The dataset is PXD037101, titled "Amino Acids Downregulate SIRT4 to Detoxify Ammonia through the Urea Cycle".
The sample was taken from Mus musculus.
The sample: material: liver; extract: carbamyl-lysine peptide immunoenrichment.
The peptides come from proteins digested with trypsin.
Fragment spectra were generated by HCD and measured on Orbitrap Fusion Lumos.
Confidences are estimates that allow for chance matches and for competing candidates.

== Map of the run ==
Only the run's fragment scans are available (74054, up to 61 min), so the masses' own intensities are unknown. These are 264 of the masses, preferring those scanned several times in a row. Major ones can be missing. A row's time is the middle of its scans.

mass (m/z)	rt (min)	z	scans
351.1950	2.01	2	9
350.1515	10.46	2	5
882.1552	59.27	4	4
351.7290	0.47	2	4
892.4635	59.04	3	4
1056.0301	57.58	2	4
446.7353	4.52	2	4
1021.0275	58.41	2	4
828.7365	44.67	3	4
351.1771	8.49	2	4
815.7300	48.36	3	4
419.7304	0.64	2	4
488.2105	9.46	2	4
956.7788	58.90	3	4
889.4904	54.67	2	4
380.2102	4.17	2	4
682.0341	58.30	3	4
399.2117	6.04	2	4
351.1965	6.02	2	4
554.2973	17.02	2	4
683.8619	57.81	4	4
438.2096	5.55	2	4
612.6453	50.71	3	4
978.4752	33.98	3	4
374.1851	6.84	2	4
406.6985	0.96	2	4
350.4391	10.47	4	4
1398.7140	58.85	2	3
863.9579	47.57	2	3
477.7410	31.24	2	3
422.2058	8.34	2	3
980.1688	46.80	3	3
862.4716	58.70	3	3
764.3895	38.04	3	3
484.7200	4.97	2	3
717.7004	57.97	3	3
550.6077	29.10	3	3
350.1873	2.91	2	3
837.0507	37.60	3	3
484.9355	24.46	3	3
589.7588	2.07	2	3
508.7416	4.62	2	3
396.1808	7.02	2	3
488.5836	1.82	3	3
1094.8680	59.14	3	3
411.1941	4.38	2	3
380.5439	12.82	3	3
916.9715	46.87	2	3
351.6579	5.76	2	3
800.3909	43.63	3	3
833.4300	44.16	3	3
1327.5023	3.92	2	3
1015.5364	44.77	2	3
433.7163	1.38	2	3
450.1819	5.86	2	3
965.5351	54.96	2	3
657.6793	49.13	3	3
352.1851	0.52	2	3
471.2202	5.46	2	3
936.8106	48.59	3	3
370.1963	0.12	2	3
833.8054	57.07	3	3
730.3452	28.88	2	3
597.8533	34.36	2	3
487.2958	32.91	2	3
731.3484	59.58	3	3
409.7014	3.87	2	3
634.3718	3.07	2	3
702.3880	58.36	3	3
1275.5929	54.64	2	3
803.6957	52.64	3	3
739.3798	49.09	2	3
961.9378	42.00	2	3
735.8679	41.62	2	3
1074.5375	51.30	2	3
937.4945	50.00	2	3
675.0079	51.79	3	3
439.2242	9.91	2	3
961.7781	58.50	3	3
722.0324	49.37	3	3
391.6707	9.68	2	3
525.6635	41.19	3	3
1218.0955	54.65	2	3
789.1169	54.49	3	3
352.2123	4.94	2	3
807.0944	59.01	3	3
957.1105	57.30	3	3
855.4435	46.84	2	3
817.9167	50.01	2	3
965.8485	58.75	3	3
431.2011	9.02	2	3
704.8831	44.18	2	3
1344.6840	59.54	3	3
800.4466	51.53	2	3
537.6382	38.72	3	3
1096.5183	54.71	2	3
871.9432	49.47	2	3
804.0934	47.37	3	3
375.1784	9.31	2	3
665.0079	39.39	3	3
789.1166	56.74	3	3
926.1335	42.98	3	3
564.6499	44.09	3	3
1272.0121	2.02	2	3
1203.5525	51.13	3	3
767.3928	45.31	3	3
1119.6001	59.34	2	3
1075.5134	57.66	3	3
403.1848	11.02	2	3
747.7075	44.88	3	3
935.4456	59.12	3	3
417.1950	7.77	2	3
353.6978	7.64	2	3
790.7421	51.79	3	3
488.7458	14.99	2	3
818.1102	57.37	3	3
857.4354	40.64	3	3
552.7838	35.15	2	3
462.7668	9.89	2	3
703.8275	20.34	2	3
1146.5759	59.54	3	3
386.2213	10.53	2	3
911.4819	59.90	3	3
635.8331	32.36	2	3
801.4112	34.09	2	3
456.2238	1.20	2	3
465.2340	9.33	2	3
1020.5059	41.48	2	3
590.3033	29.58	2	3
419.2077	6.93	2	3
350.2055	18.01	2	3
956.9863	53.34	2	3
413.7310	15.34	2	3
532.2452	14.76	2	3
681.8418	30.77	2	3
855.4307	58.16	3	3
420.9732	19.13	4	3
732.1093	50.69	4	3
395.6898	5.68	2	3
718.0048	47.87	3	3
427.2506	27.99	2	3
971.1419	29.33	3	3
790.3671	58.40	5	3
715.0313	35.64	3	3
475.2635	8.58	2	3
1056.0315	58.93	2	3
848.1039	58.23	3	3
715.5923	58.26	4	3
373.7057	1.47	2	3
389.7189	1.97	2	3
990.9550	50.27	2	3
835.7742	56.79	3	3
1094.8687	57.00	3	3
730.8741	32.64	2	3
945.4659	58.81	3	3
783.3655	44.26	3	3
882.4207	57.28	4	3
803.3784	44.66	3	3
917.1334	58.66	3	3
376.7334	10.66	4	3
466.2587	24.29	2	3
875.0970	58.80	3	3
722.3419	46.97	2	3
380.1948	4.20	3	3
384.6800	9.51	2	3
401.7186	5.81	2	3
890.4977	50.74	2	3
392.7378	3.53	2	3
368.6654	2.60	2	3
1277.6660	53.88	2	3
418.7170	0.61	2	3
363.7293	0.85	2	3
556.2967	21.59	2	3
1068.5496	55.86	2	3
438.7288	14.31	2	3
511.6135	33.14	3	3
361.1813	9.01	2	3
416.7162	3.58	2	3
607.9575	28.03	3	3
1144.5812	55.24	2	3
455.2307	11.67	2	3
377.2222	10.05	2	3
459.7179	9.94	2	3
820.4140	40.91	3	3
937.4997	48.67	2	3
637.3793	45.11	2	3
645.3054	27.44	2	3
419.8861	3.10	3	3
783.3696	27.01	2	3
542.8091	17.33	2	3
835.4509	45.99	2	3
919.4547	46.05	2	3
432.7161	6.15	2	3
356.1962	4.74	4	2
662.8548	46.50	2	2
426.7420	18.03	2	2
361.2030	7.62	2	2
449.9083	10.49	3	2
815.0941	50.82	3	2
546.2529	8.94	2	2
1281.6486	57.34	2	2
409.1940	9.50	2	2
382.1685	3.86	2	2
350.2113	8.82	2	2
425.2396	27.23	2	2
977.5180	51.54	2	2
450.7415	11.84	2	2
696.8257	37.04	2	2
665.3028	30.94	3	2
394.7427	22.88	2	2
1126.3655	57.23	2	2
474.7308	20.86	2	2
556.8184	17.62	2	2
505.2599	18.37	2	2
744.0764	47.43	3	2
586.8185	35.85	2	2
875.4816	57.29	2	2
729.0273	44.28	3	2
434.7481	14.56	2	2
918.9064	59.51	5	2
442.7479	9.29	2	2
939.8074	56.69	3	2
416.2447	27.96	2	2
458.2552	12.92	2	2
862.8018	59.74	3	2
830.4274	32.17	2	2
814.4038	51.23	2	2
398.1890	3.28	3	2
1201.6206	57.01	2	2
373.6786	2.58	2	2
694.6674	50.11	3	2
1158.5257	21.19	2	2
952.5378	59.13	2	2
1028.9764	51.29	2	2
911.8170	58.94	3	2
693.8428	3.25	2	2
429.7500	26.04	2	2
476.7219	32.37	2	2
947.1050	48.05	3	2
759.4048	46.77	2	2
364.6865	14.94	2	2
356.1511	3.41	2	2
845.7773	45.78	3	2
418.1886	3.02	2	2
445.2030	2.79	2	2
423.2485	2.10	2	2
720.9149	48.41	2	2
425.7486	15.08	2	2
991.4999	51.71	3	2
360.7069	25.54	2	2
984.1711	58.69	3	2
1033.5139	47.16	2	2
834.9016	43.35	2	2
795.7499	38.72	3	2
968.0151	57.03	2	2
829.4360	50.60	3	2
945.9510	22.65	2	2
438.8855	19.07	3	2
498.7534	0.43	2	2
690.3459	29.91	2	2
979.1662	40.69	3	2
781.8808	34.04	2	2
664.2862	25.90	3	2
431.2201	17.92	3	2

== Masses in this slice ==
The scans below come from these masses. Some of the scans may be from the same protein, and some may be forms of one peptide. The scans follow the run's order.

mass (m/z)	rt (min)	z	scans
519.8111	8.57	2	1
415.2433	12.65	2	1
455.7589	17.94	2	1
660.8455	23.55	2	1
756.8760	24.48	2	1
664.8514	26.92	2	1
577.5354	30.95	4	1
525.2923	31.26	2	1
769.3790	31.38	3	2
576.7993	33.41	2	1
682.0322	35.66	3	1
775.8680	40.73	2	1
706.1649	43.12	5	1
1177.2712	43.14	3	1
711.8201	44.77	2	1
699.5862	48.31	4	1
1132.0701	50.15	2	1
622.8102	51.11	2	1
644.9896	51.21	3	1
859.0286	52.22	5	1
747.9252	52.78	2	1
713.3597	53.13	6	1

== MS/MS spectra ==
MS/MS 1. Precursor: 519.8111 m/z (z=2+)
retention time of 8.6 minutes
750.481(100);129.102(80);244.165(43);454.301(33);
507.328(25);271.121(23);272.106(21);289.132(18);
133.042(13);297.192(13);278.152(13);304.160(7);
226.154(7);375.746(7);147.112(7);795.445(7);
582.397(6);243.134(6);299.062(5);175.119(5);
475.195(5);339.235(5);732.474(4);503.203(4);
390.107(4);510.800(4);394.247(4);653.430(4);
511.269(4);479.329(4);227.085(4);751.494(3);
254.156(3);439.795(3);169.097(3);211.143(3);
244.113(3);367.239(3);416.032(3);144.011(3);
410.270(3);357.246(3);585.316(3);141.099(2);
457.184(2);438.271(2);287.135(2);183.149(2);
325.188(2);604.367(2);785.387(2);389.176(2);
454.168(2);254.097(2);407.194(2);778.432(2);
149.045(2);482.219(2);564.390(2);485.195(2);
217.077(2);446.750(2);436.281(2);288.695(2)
Proposed sequence: C[+57.0215]KPAKPLPK, 99%
Ions assigned: y(1) = 147.112, y(2) = 244.165, y(3) = 357.246, y(4) = 454.301, y(5) = 582.397, y(6) = 653.430, y(7) = 750.481, y(7)(2+) = 375.746, y(8)(2+) = 439.795, b(2) = 289.132, b(5) = 585.316, b(7) = 795.445, b(8)(2+) = 446.750, y(1)-H2O = 129.102, y(2)-H2O = 226.154, y(3)-H2O = 339.235, y(7)-NH3(2+) = 367.239, b(2)-H2O = 271.121, b(2)-NH3 = 272.106, b(7)-NH3 = 778.432, a(1) = 133.042, precursor-H2O(2+) = 510.800, internal PA = 169.097, internal PL-CO = 183.149, internal PL = 211.143, internal KPA = 297.192, internal PAKPL = 507.328

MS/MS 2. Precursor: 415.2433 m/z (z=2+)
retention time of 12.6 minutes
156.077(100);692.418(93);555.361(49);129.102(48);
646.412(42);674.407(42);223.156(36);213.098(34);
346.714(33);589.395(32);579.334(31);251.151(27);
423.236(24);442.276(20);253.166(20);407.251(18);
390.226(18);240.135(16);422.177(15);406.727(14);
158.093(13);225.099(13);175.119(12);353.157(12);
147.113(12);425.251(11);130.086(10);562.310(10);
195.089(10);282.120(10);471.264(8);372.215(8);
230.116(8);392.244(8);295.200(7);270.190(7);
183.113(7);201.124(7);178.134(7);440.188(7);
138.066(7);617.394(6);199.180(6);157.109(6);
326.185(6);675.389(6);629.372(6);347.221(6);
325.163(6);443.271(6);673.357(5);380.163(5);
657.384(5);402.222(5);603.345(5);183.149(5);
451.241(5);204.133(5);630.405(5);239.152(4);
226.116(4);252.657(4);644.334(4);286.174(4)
Proposed sequence: HLRPLGH, 99%
Ions assigned: y(1) = 156.077, y(2) = 213.098, y(3) = 326.185, y(4) = 423.236, y(5) = 579.334, y(6) = 692.418, y(6)(2+) = 346.714, b(2) = 251.151, b(3) = 407.251, b(4)(2+) = 252.657, b(5) = 617.394, b(6) = 674.407, y(1)-H2O = 138.066, y(2)-H2O = 195.089, y(5)-NH3 = 562.310, y(6)-NH3 = 675.389, b(3)-NH3 = 390.226, b(6)-NH3 = 657.384, a(2) = 223.156, a(5) = 589.395, a(6) = 646.412, precursor-NH3(2+) = 406.727, internal LR = 270.190

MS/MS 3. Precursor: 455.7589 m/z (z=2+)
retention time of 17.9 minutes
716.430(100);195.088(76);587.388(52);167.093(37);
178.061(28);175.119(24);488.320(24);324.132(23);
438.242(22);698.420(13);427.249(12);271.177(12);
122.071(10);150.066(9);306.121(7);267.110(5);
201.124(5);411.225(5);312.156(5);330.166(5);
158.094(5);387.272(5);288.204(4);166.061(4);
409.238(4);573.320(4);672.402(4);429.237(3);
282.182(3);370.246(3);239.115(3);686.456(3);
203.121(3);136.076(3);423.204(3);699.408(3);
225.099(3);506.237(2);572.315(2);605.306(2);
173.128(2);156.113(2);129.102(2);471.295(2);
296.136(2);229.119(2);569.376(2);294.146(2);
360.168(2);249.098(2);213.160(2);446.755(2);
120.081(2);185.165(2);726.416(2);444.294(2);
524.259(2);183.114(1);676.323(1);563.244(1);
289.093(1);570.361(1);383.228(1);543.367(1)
Proposed sequence: GHEVTVLR, 99%
Ions assigned: y(1) = 175.119, y(2) = 288.204, y(3) = 387.272, y(4) = 488.320, y(5) = 587.388, y(6) = 716.430, y(7)(2+) = 427.249, b(2) = 195.088, b(3) = 324.132, b(4) = 423.204, y(1)-NH3 = 158.094, y(2)-NH3 = 271.177, y(3)-NH3 = 370.246, y(4)-NH3 = 471.295, y(5)-H2O = 569.376, y(5)-NH3 = 570.361, y(6)-H2O = 698.420, y(6)-NH3 = 699.408, b(3)-H2O = 306.121, b(5)-H2O = 506.237, b(6)-H2O = 605.306, a(2) = 167.093, a(3) = 296.136, precursor-H2O(2+) = 446.755, internal VT-CO = 173.128, internal VT-H2O = 183.114, internal VL-CO = 185.165, internal VT = 201.124, internal VL = 213.160, internal EV = 229.119, internal HE-CO = 239.115, internal HE-H2O = 249.098, internal HE = 267.110, internal EVT-H2O = 312.156, internal EVT = 330.166, internal EVTV = 429.237

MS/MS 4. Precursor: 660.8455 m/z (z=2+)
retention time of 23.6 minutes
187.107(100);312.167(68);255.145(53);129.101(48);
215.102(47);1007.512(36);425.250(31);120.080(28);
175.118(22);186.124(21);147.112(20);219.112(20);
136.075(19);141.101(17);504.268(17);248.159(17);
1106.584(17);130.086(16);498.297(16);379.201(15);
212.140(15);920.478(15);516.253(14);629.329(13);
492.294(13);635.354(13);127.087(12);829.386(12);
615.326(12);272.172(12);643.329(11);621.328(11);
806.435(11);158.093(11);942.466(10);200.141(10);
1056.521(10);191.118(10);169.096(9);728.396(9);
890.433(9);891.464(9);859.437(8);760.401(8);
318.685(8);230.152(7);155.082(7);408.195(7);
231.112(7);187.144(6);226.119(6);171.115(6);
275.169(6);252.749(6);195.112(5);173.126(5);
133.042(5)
Proposed sequence: DVVSNK[+57.0215]ELMTK, 75% / none of these, 25%
Ions assigned: y(1) = 147.112, y(2) = 248.159, y(3) = 379.201, y(4) = 492.294, y(5) = 621.328, y(6) = 806.435, y(7) = 920.478, y(8) = 1007.512, y(8)(2+) = 504.268, y(9) = 1106.584, b(2) = 215.102, y(1)-H2O = 129.101, y(1)-NH3 = 130.086, y(2)-H2O = 230.152, b(9)-NH3 = 1056.521, a(2) = 187.107

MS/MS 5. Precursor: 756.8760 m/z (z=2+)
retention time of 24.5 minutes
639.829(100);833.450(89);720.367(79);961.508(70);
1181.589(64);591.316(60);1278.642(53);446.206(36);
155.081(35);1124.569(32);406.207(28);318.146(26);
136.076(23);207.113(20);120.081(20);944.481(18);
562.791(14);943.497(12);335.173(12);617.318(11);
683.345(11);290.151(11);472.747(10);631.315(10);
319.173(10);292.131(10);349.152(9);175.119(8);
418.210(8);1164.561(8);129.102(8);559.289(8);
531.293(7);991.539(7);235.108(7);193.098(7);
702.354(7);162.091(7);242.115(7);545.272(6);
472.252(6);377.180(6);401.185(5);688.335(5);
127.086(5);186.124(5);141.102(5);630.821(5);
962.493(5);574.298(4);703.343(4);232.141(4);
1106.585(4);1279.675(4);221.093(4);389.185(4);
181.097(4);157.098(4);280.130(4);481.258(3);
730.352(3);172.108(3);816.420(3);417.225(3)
Proposed sequence: FSPGYQIEK[+57.0215]SSGR, 90%
Ions assigned: y(1) = 175.119, y(2) = 232.141, y(3) = 319.173, y(4) = 406.207, y(5) = 591.316, y(6) = 720.367, y(7) = 833.450, y(7)(2+) = 417.225, y(8) = 961.508, y(8)(2+) = 481.258, y(9) = 1124.569, y(9)(2+) = 562.791, y(10) = 1181.589, y(11) = 1278.642, y(11)(2+) = 639.829, y(12)(2+) = 683.345, b(2) = 235.108, b(4) = 389.185, y(5)-NH3 = 574.298, y(6)-H2O = 702.354, y(6)-NH3 = 703.343, y(7)-NH3 = 816.420, y(8)-H2O = 943.497, y(8)-NH3 = 944.481, y(8)-H2O(2+) = 472.252, y(8)-NH3(2+) = 472.747, y(10)-NH3 = 1164.561, y(11)-H2O(2+) = 630.821, y(11)-NH3(2+) = 631.315, b(9)-H2O(2+) = 545.272, a(2) = 207.113, internal PG-CO = 127.086, internal PG = 155.081, internal GY-CO = 193.098, internal GY = 221.093, internal SPG = 242.115, internal YQ = 292.131, internal PGY = 318.146, internal GYQ = 349.152, internal PGYQ = 446.206, internal PGYQI = 559.289, internal PGYQIE = 688.335, imm F = 120.081, imm Y = 136.076

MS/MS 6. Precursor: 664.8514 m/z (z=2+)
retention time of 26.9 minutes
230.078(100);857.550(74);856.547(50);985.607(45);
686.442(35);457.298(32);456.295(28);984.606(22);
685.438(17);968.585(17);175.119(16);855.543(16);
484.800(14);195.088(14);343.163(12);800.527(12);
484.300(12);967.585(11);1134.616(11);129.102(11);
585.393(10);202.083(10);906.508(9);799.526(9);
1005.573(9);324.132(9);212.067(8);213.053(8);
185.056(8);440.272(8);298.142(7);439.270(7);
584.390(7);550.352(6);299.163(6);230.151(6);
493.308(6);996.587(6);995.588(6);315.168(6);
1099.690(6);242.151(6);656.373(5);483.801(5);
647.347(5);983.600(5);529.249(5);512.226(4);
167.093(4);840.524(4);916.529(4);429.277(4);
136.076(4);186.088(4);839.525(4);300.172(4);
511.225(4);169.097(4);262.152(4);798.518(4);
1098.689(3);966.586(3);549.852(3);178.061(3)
Proposed sequence: GHEVTVLRPSAY, 30% / none of these, 70%
Ions assigned: y(8) = 906.508, y(9) = 1005.573, y(10) = 1134.616, b(2) = 195.088, b(3) = 324.132, a(2) = 167.093, imm Y = 136.076

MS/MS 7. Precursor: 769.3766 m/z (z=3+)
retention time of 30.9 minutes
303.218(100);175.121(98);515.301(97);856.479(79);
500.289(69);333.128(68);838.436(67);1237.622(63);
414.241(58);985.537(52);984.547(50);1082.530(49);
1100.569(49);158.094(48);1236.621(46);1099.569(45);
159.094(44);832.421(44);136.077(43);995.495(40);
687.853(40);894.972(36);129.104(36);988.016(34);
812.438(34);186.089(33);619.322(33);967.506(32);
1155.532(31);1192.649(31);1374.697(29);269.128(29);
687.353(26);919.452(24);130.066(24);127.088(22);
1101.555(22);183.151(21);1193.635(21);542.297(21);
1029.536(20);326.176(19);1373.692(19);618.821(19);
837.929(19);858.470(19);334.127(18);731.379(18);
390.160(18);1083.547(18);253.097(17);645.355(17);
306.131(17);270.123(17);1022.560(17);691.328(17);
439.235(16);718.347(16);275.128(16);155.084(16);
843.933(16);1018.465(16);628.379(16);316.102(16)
Proposed sequence: NAM[+15.9949]WLSTIHHDQPMKPLDR, 99%
Ions assigned: y(1) = 175.121, y(4) = 500.289, y(5) = 628.379, y(7) = 856.479, y(8) = 984.547, y(9) = 1099.569, y(10) = 1236.621, y(10)(2+) = 618.821, y(11) = 1373.692, y(11)(2+) = 687.353, y(14)(2+) = 837.929, b(2) = 186.089, b(3) = 333.128, y(8)-NH3 = 967.506, y(9)-NH3 = 1082.530, b(3)-CH4SO = 269.128, b(3)-NH3 = 316.102, a(2) = 158.094, internal PLD = 326.176, internal STIH = 439.235, imm W = 159.094, y(11)(2+) 13C = 687.853, y(9) 13C = 1100.569, y(10) 13C = 1237.622, y(11) 13C = 1374.697

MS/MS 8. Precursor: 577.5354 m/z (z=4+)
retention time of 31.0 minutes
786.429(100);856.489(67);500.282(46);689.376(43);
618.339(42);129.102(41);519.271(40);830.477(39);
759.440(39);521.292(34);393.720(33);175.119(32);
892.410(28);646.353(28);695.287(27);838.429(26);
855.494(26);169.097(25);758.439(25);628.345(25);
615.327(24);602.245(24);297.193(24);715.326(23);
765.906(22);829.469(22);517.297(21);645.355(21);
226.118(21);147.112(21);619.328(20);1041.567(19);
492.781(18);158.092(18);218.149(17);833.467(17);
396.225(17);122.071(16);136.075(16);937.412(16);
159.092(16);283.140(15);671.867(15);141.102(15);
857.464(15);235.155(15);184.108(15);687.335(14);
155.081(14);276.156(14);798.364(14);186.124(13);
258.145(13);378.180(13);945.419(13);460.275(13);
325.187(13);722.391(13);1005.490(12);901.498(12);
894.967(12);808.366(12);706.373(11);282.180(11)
Proposed sequence: no reliable match

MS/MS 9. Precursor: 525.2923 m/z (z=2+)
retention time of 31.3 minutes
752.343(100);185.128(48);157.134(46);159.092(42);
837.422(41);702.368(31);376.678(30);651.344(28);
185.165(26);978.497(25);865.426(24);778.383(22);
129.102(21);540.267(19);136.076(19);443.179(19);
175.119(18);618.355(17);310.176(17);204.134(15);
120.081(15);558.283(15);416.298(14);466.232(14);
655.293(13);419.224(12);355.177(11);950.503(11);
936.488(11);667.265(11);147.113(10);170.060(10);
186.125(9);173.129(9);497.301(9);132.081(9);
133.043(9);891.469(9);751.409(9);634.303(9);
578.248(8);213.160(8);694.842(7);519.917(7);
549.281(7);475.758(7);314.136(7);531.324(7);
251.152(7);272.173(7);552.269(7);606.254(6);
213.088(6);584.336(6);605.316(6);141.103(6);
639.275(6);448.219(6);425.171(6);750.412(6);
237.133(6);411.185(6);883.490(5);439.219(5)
Proposed sequence: VLWK[+57.0215]FDGK, 90%
Ions assigned: y(1) = 147.113, y(2) = 204.134, y(4) = 466.232, y(5) = 651.344, y(6) = 837.422, y(6)(2+) = 419.224, y(7) = 950.503, y(7)(2+) = 475.758, b(2) = 213.160, y(1)-H2O = 129.102, y(2)-H2O = 186.125, y(4)-H2O = 448.219, a(2) = 185.165, imm F = 120.081, imm W = 159.092

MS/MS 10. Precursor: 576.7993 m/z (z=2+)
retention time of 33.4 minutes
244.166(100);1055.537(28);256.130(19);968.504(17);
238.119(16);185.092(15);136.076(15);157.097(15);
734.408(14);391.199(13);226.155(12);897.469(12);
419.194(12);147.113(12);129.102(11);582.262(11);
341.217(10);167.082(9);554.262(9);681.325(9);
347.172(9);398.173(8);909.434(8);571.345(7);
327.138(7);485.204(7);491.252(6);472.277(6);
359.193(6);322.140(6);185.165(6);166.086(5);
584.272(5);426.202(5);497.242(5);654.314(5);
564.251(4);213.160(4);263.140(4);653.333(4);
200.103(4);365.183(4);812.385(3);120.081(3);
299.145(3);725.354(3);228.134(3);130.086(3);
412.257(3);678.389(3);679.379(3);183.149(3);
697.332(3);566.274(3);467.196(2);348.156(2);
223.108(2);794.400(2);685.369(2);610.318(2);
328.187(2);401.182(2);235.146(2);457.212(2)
Proposed sequence: PSAYYVLDPK, 99%
Ions assigned: y(1) = 147.113, y(2) = 244.166, y(3) = 359.193, y(4) = 472.277, y(5) = 571.345, y(6) = 734.408, y(7) = 897.469, y(8) = 968.504, y(9) = 1055.537, b(2) = 185.092, b(3) = 256.130, b(4) = 419.194, b(6) = 681.325, b(8) = 909.434, y(1)-H2O = 129.102, y(1)-NH3 = 130.086, y(2)-H2O = 226.155, b(2)-H2O = 167.082, b(3)-H2O = 238.119, b(4)-H2O = 401.182, b(5)-H2O = 564.251, a(2) = 157.097, a(3) = 228.134, a(4) = 391.199, a(6) = 653.333, internal VL-CO = 185.165, internal VL = 213.160, internal YV-CO = 235.146, internal YV = 263.140, internal SAY = 322.140, internal VLD = 328.187, internal AYY = 398.173, internal YYV = 426.202, internal SAYY = 485.204, internal YVLD = 491.252, internal AYYV = 497.242, imm Y = 136.076

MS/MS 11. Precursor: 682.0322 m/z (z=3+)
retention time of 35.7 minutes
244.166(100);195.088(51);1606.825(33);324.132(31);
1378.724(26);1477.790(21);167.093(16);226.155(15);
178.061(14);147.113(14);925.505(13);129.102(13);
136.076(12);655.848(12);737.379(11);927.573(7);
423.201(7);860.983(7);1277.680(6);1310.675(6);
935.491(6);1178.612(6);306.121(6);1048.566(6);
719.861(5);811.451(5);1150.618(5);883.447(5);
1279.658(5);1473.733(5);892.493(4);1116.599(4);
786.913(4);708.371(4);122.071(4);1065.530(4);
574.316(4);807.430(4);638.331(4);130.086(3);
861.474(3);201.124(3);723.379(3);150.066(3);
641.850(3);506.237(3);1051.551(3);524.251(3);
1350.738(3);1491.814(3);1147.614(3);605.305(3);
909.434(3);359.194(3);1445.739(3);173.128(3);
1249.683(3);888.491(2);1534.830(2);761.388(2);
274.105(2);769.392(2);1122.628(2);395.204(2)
Relative to scan 10, this peptide measures about 891.49 Da heavier. Recurring here: scan 10's y(1), y(2) and y(3). Moved by the same mass: scan 10's b(3) to 1147.614 (b(11) here), b(4) to 1310.675 (b(12) here).
Proposed sequence: GHEVTVLRPSAYYVLDPK, 99%
Ions assigned: y(1) = 147.113, y(2) = 244.166, y(3) = 359.194, y(14)(2+) = 811.451, y(15)(2+) = 860.983, y(16)(2+) = 925.505, b(2) = 195.088, b(3) = 324.132, b(4) = 423.201, b(5) = 524.251, b(8) = 892.493, b(11) = 1147.614, b(11)(2+) = 574.316, b(12) = 1310.675, b(12)(2+) = 655.848, b(13) = 1473.733, b(13)(2+) = 737.379, b(14)(2+) = 786.913, y(1)-H2O = 129.102, y(1)-NH3 = 130.086, y(2)-H2O = 226.155, b(3)-H2O = 306.121, b(5)-H2O = 506.237, b(6)-H2O = 605.305, a(2) = 167.093, a(4) = 395.204, internal VT-CO = 173.128, internal VT = 201.124, imm Y = 136.076

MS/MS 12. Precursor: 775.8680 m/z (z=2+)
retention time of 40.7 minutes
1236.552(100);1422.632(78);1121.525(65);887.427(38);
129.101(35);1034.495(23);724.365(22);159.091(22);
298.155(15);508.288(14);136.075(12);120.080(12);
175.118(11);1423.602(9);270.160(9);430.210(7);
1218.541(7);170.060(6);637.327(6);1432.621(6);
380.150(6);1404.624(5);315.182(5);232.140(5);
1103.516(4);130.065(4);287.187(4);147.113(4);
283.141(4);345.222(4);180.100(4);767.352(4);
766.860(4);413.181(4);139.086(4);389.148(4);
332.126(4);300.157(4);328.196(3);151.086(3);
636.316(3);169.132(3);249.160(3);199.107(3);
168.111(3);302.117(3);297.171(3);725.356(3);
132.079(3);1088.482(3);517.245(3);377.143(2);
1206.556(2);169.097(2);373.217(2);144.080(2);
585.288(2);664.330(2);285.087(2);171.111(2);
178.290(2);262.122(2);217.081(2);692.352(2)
Proposed sequence: KWDSFYSEYLGR, 99%
Ions assigned: y(1) = 175.118, y(2) = 232.140, y(3) = 345.222, y(4) = 508.288, y(5) = 637.327, y(6) = 724.365, y(7) = 887.427, y(8) = 1034.495, y(9) = 1121.525, y(10) = 1236.552, y(11) = 1422.632, b(2) = 315.182, b(3) = 430.210, b(4) = 517.245, y(3)-NH3 = 328.196, y(9)-H2O = 1103.516, y(10)-H2O = 1218.541, y(11)-H2O = 1404.624, b(2)-H2O = 297.171, b(2)-NH3 = 298.155, b(3)-NH3 = 413.181, a(2) = 287.187, precursor-H2O(2+) = 766.860, precursor-NH3(2+) = 767.352, internal LG = 171.111, internal SE = 217.081, internal WDS = 389.148, imm F = 120.080, imm Y = 136.075, imm W = 159.091

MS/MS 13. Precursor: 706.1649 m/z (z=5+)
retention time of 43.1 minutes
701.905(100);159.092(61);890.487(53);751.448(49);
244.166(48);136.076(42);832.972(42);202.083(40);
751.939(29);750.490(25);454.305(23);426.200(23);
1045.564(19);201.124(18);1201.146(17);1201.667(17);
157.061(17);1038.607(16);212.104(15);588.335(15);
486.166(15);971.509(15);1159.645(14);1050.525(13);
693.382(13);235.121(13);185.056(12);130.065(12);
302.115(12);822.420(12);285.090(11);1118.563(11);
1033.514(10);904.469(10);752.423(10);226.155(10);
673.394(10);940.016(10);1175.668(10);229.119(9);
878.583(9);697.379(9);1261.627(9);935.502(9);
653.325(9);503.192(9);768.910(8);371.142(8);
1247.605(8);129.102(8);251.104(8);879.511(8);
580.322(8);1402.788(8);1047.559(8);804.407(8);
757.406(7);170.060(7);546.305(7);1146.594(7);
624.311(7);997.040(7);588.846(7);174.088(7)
Relative to scan 1, this peptide measures about 2488.18 Da heavier. Shared peaks include scan 1's y(2), y(4) and y(7).
Proposed sequence: SNWDLEFPHPTLPNVDYVGGLHC[+57.0215]KPAKPLPK, 99%
Ions assigned: y(2) = 244.166, y(4) = 454.305, y(7) = 750.490, y(8) = 878.583, y(9) = 1038.607, y(10) = 1175.668, y(10)(2+) = 588.335, y(12)(2+) = 673.394, y(13) = 1402.788, y(13)(2+) = 701.905, y(14)(2+) = 751.448, y(15)(2+) = 832.972, y(16)(2+) = 890.487, y(17)(2+) = 940.016, y(18)(2+) = 997.040, y(19)(2+) = 1045.564, y(19)(3+) = 697.379, y(22)(2+) = 1201.146, b(2) = 202.083, b(4) = 503.192, y(1)-H2O = 129.102, y(2)-H2O = 226.155, y(13)-NH3(2+) = 693.382, b(2)-NH3 = 185.056, b(3)-NH3 = 371.142, b(4)-NH3 = 486.166, a(2) = 174.088, internal DL-CO = 201.124, internal PN = 212.104, internal DL = 229.119, internal PH = 235.121, internal WD = 302.115, internal PNVD = 426.200, internal PHPTL = 546.305, imm Y = 136.076, imm W = 159.092

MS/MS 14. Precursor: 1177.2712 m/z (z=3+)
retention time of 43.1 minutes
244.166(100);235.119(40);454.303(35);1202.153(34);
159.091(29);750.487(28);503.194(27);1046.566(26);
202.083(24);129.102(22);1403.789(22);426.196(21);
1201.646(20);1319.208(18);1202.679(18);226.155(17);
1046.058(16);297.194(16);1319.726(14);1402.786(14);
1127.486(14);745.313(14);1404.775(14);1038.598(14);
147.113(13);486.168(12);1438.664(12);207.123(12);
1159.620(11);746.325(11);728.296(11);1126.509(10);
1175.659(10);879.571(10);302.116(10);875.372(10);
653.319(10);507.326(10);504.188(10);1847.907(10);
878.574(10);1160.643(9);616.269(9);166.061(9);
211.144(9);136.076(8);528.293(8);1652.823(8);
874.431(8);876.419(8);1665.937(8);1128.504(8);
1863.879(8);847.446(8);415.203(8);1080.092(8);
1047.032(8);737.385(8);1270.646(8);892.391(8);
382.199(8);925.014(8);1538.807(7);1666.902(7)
Proposed sequence: SNWDLEFPHPTLPN[+0.9840]VDYVGGLHC[+57.0215]KPAKPLPK selected as M+2, 90%
Ions assigned: y(1) = 147.113, y(2) = 244.166, y(4) = 454.303, y(7) = 750.487, y(8) = 878.574, y(9) = 1038.598, y(10) = 1175.659, y(13) = 1402.786, y(19)(2+) = 1046.058, y(22)(2+) = 1201.646, b(2) = 202.083, b(4) = 503.194, b(5) = 616.269, b(6) = 745.313, b(7) = 892.391, b(9) = 1126.509, b(16) = 1863.879, y(1)-H2O = 129.102, y(2)-H2O = 226.155, b(4)-NH3 = 486.168, b(6)-NH3 = 728.296, b(7)-NH3 = 875.372, internal PH-CO = 207.123, internal LP = 211.144, internal PH = 235.119, internal KPA = 297.194, internal PAKPL = 507.326, imm Y = 136.076, imm W = 159.091, y(8) 13C = 879.571, y(19)(2+) 13C = 1046.566, y(22)(2+) 13C = 1202.153, y(13) 13C = 1403.789

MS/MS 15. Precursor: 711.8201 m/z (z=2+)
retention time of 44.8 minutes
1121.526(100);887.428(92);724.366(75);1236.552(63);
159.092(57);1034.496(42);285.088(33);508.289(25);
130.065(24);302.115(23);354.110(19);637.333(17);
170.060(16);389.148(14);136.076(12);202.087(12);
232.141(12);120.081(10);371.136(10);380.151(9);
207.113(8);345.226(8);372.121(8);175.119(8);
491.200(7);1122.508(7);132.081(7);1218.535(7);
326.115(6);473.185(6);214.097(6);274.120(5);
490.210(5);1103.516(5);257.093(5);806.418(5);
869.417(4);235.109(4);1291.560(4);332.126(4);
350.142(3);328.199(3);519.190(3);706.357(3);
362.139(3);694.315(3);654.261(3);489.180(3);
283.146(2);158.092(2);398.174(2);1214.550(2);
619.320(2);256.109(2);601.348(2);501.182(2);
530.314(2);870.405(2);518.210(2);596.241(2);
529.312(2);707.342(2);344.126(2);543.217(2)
Compared with scan 12, the neutral mass is about 128.10 Da lighter. The peaks in common include that scan's y(3), y(4), y(5), y(6), y(7), y(8), y(9) and y(10). Moved by the same mass: scan 12's b(3) to 302.115 (b(2) here), b(4) to 389.148 (b(3) here).
Proposed sequence: WDSFYSEYLGR, 99%
Ions assigned: y(1) = 175.119, y(2) = 232.141, y(3) = 345.226, y(4) = 508.289, y(5) = 637.333, y(6) = 724.366, y(7) = 887.428, y(8) = 1034.496, y(9) = 1121.526, y(10) = 1236.552, b(2) = 302.115, b(3) = 389.148, y(1)-NH3 = 158.092, y(3)-NH3 = 328.199, y(5)-H2O = 619.320, y(6)-H2O = 706.357, y(6)-NH3 = 707.342, y(7)-H2O = 869.417, y(7)-NH3 = 870.405, y(9)-H2O = 1103.516, y(10)-H2O = 1218.535, b(3)-H2O = 371.136, b(4)-H2O = 518.210, a(2) = 274.120, internal SF-CO = 207.113, internal SF = 235.109, internal SFY = 398.174, imm F = 120.081, imm Y = 136.076, imm W = 159.092

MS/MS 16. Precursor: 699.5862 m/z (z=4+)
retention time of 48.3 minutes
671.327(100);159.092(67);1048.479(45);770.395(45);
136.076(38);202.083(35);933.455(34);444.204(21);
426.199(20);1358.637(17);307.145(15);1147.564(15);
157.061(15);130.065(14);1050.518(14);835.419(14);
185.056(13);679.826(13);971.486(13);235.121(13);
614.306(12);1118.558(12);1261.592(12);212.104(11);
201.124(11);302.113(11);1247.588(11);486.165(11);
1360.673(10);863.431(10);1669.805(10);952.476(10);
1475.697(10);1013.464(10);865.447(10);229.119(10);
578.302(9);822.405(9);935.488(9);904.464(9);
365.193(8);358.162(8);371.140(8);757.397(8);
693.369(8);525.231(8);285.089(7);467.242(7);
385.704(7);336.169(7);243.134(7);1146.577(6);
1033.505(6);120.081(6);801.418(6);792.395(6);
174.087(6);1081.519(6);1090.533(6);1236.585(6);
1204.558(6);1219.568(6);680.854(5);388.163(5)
Relative to scan 13, this peptide measures about 731.47 Da lighter. Shared peaks include scan 13's b(2). Shifted by that mass, divided by the ion's charge: scan 13's y(10) to 444.204 (y(3) here), y(13) to 671.327 (y(6) here), y(13)(2+) to 336.169 (y(6)(2+) here), y(14)(2+) to 385.704 (y(7)(2+) here), y(15)(2+) to 467.242 (y(8)(2+) here).
Proposed sequence: SNWDLEFPHPTLPNVDYVGGLHC[+57.0215]K, 99%
Ions assigned: y(2) = 307.145, y(3) = 444.204, y(5) = 614.306, y(6) = 671.327, y(6)(2+) = 336.169, y(7) = 770.395, y(7)(2+) = 385.704, y(8) = 933.455, y(8)(2+) = 467.242, y(9) = 1048.479, y(10) = 1147.564, y(11) = 1261.592, y(12) = 1358.637, y(12)(2+) = 679.826, y(15) = 1669.805, y(15)(2+) = 835.419, y(17)(2+) = 952.476, y(19)(2+) = 1090.533, b(2) = 202.083, b(3) = 388.163, b(17)(2+) = 1013.464, y(19)-H2O(2+) = 1081.519, b(2)-NH3 = 185.056, b(3)-NH3 = 371.140, b(4)-NH3 = 486.165, b(22)-NH3(2+) = 1236.585, a(2) = 174.087, internal DL-CO = 201.124, internal PN = 212.104, internal DL = 229.119, internal LE = 243.134, internal WD = 302.113, internal DLE = 358.162, internal GGLH = 365.193, internal PNVD = 426.199, imm F = 120.081, imm Y = 136.076, imm W = 159.092

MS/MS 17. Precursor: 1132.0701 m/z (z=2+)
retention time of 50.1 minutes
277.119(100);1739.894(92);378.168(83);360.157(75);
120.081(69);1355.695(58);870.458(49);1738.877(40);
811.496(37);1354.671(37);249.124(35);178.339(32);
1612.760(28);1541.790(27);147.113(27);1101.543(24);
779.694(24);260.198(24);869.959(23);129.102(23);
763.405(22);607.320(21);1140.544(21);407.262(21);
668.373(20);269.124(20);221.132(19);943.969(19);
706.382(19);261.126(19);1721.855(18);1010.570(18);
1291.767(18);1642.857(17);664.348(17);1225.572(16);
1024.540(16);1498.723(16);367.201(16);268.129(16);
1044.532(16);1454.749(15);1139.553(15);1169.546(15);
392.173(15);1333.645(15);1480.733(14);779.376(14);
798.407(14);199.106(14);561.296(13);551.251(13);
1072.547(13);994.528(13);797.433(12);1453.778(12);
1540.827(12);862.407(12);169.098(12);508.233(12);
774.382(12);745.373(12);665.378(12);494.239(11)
Proposed sequence: FETFPTSVSKDNLENFFIK, 99%
Ions assigned: y(1) = 147.113, y(2) = 260.198, y(3) = 407.262, y(5) = 668.373, y(6) = 797.433, y(8) = 1024.540, y(9) = 1139.553, y(12) = 1453.778, y(13) = 1540.827, y(15) = 1738.877, y(15)(2+) = 869.959, b(2) = 277.119, b(3) = 378.168, y(1)-H2O = 129.102, y(9)-H2O(2+) = 561.296, y(15)-NH3 = 1721.855, b(3)-H2O = 360.157, a(2) = 249.124, imm F = 120.081, y(15)(2+) 13C = 870.458

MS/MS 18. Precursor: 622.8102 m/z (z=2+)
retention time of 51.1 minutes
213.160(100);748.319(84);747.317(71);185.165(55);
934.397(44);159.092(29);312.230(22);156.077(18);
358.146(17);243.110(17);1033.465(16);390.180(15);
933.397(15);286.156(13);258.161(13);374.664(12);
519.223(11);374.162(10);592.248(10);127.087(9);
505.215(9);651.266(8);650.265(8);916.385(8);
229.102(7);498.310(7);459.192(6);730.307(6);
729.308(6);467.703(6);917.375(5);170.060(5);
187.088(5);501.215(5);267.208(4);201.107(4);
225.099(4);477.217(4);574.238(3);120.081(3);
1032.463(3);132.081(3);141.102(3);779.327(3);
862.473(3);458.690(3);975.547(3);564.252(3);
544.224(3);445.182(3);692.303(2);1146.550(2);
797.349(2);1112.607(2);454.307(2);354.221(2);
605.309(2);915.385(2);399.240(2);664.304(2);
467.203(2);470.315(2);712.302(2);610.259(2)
Proposed sequence: VLVWPMEFSH, 99%
Ions assigned: y(1) = 156.077, y(2) = 243.110, y(3) = 390.180, y(4) = 519.223, y(5) = 650.265, y(6) = 747.317, y(6)(2+) = 374.162, y(7) = 933.397, y(7)(2+) = 467.203, y(8) = 1032.463, b(2) = 213.160, b(3) = 312.230, b(4) = 498.310, y(2)-H2O = 225.099, y(4)-H2O = 501.215, y(6)-H2O = 729.308, y(7)-H2O = 915.385, a(2) = 185.165, a(4) = 470.315, internal PM-CO = 201.107, internal PM = 229.102, internal VW-CO = 258.161, internal VW = 286.156, internal PME = 358.146, internal LVW = 399.240, internal PMEF = 505.215, internal WPME = 544.224, internal PMEFS = 592.248, imm F = 120.081, imm W = 159.092

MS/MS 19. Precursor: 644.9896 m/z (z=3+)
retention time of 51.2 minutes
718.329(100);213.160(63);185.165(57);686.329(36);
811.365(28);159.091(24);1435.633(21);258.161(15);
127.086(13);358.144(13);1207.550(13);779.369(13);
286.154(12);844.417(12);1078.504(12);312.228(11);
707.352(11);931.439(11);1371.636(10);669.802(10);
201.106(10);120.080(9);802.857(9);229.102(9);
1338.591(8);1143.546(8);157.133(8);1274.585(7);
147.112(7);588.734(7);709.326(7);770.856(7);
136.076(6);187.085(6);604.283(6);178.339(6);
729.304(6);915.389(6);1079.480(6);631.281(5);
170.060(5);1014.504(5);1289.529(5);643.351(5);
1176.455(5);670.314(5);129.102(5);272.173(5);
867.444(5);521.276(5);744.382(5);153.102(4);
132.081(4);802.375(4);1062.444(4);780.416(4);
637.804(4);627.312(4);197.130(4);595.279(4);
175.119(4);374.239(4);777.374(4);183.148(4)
Compared with scan 18, this peptide measures about 688.34 Da heavier. Shared peaks include that scan's b(2) and b(3). Shifted by that mass: that scan's y(1) to 844.417 (y(6) here), y(2) to 931.439 (y(7) here), y(3) to 1078.504 (y(8) here), y(4) to 1207.550 (y(9) here), y(5) to 1338.591 (y(10) here).
Proposed sequence: VLVWPMEFSHWM[+15.9949]NIK, 99%
Ions assigned: y(1) = 147.112, y(3) = 374.239, y(4) = 521.276, y(5) = 707.352, y(6) = 844.417, y(7) = 931.439, y(8) = 1078.504, y(9) = 1207.550, y(9)(2+) = 604.283, y(10) = 1338.591, y(10)(2+) = 669.802, y(11) = 1435.633, y(11)(2+) = 718.329, y(12)(2+) = 811.365, b(2) = 213.160, b(3) = 312.228, y(1)-H2O = 129.102, y(5)-CH4SO = 643.351, y(6)-CH4SO = 780.416, y(7)-CH4SO = 867.444, y(9)-H2O(2+) = 595.279, y(10)-CH4SO(2+) = 637.804, y(11)-CH4SO(2+) = 686.329, y(11)-H2O(2+) = 709.326, y(12)-CH4SO(2+) = 779.369, y(12)-H2O(2+) = 802.375, y(12)-NH3(2+) = 802.857, a(2) = 185.165, internal PM-CO = 201.106, internal PM = 229.102, internal VW-CO = 258.161, internal VW = 286.154, internal PME = 358.144, internal PMEFSH = 729.304, imm F = 120.080, imm W = 159.091

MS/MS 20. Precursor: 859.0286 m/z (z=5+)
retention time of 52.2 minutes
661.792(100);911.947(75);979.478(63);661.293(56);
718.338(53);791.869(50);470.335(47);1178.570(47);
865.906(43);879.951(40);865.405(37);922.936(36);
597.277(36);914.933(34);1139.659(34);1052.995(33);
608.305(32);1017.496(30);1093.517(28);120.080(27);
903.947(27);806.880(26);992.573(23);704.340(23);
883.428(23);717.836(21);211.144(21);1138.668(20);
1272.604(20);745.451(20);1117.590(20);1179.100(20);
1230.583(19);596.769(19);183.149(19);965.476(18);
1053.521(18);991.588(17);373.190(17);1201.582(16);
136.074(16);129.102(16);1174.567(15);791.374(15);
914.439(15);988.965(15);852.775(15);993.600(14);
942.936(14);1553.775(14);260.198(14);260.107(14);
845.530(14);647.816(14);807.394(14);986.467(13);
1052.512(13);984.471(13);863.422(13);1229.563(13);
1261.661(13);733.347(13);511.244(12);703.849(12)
Proposed sequence: AFVTHGGANGVYEAIYHGIPMIGIPLFGEQHDNIAHM[+15.9949]VAK, 60% / none of these, 40%
Ions assigned: y(13)(2+) = 733.347, y(14)(2+) = 806.880, y(15)(2+) = 863.422, y(16)(2+) = 911.947, y(16)(3+) = 608.305, b(12) = 1174.567, b(18)(2+) = 922.936, b(19)(2+) = 979.478, b(21)(2+) = 1093.517, b(23)(2+) = 1178.570, y(1)-H2O = 129.102, y(16)-CH4SO(2+) = 879.951, imm F = 120.080, imm Y = 136.074

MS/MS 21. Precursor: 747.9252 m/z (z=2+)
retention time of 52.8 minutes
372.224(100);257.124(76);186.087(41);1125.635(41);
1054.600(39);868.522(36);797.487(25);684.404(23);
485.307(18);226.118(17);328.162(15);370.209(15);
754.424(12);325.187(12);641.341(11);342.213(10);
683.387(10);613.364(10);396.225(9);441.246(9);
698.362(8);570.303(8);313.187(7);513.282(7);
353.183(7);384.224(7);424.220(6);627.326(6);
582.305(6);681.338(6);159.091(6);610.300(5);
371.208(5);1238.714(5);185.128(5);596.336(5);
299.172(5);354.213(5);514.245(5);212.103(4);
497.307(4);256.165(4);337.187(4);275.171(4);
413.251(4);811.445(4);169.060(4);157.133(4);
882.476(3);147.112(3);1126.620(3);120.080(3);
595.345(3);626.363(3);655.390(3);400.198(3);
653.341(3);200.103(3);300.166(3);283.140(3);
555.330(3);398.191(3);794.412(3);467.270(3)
Proposed sequence: ANAIAWALAQIPQK, 99%
Ions assigned: y(1) = 147.112, y(2) = 275.171, y(3) = 372.224, y(4) = 485.307, y(5) = 613.364, y(6) = 684.404, y(7) = 797.487, y(8) = 868.522, y(9) = 1054.600, y(10) = 1125.635, y(11) = 1238.714, y(12)(2+) = 655.390, b(2) = 186.087, b(3) = 257.124, b(4) = 370.209, b(5) = 441.246, b(6) = 627.326, b(7) = 698.362, b(8) = 811.445, b(9) = 882.476, y(3)-H2O = 354.213, y(5)-NH3 = 596.336, b(2)-NH3 = 169.060, b(4)-NH3 = 353.183, b(5)-NH3 = 424.220, b(6)-NH3 = 610.300, b(7)-NH3 = 681.338, b(8)-NH3 = 794.412, a(4) = 342.213, a(5) = 413.251, internal AI-CO = 157.133, internal AI = 185.128, internal AQ = 200.103, internal PQ = 226.118, internal AIA = 256.165, internal NAI = 299.172, internal LAQ = 313.187, internal IAW = 371.208, internal ALAQ = 384.224, imm W = 159.091

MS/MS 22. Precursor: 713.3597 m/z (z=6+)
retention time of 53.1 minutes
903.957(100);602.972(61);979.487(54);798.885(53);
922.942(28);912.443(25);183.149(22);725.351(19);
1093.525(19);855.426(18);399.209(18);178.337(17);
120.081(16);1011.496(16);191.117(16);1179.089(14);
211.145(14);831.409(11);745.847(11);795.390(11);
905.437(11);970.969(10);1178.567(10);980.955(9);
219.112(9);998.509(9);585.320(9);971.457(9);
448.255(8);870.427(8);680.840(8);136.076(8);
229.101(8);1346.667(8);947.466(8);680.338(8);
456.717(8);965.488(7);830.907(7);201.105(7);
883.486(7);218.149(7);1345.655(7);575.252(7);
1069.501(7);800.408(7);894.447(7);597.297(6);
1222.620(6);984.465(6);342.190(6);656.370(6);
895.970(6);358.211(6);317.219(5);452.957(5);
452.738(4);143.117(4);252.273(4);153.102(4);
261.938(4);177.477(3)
Proposed sequence: AFVTHGGANGVYEAIYHGIPMIGIPLFGEQHDNIAHMVAK, 90%
Ions assigned: y(2) = 218.149, y(3) = 317.219, y(4) = 448.255, y(5) = 585.320, y(8) = 883.486, y(9) = 998.509, y(13)(2+) = 725.351, y(14)(2+) = 798.885, y(16)(2+) = 903.957, y(16)(3+) = 602.972, b(2) = 219.112, b(9) = 855.426, b(10) = 912.443, b(10)(2+) = 456.717, b(11) = 1011.496, b(18)(2+) = 922.942, b(19)(2+) = 979.487, b(21)(2+) = 1093.525, b(23)(2+) = 1178.567, b(2)-H2O = 201.105, b(19)-NH3(2+) = 970.969, a(2) = 191.117, internal IP-CO = 183.149, internal IP = 211.145, internal PM = 229.101, internal PLF = 358.211, internal GIPM = 399.209, imm F = 120.081, imm Y = 136.076

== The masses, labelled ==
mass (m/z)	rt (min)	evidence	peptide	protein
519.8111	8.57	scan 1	C[+57.0215]KPAKPLPK	Ugt2b17 (or a close relative)
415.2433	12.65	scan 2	HLRPLGH	Ugt2b17
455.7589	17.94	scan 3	GHEVTVLR	Ugt2b17
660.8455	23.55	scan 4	DVVSNK[+57.0215]ELMTK (uncertain)	Ugt2b17, if the peptide is right
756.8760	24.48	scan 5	FSPGYQIEK[+57.0215]SSGR	Ugt2b17
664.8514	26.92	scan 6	GHEVTVLRPSAY (only a guess)	Ugt2b17, if the peptide is right
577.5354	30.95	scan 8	unknown	-
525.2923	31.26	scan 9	VLWK[+57.0215]FDGK	Ugt2b17
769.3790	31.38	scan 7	NAM[+15.9949]WLSTIHHDQPMKPLDR	a variant or close relative of Ugt2b17
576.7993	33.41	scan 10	PSAYYVLDPK	Ugt2b17
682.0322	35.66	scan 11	GHEVTVLRPSAYYVLDPK	Ugt2b17
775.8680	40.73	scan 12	KWDSFYSEYLGR	Ugt2b17
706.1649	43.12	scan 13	SNWDLEFPHPTLPNVDYVGGLHC[+57.0215]KPAKPLPK	Ugt2b17
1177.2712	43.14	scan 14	SNWDLEFPHPTLPN[+0.9840]VDYVGGLHC[+57.0215]KPAKPLPK selected as M+2	Ugt2b17
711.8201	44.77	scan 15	WDSFYSEYLGR	Ugt2b17
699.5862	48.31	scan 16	SNWDLEFPHPTLPNVDYVGGLHC[+57.0215]K	Ugt2b17
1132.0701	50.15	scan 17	FETFPTSVSKDNLENFFIK	Ugt2b17
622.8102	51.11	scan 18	VLVWPMEFSH	Ugt2b17
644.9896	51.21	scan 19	VLVWPMEFSHWM[+15.9949]NIK	Ugt2b17
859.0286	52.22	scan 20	AFVTHGGANGVYEAIYHGIPMIGIPLFGEQHDNIAHM[+15.9949]VAK (uncertain)	Ugt2b17, if the peptide is right
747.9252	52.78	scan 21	ANAIAWALAQIPQK	Ugt2b17
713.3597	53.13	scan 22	AFVTHGGANGVYEAIYHGIPMIGIPLFGEQHDNIAHMVAK	Ugt2b17

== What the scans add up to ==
- Scans 1, 2, 3, 5, 7, 9, 10, 11, 12, 13, 14, 15, 16, 17, 18, 19, 21 and 22: 17 peptides of UDP-glucuronosyltransferase 2B17 (Ugt2b17, P17717) or of its close relatives. Scans 4, 6 and 20 may belong here too.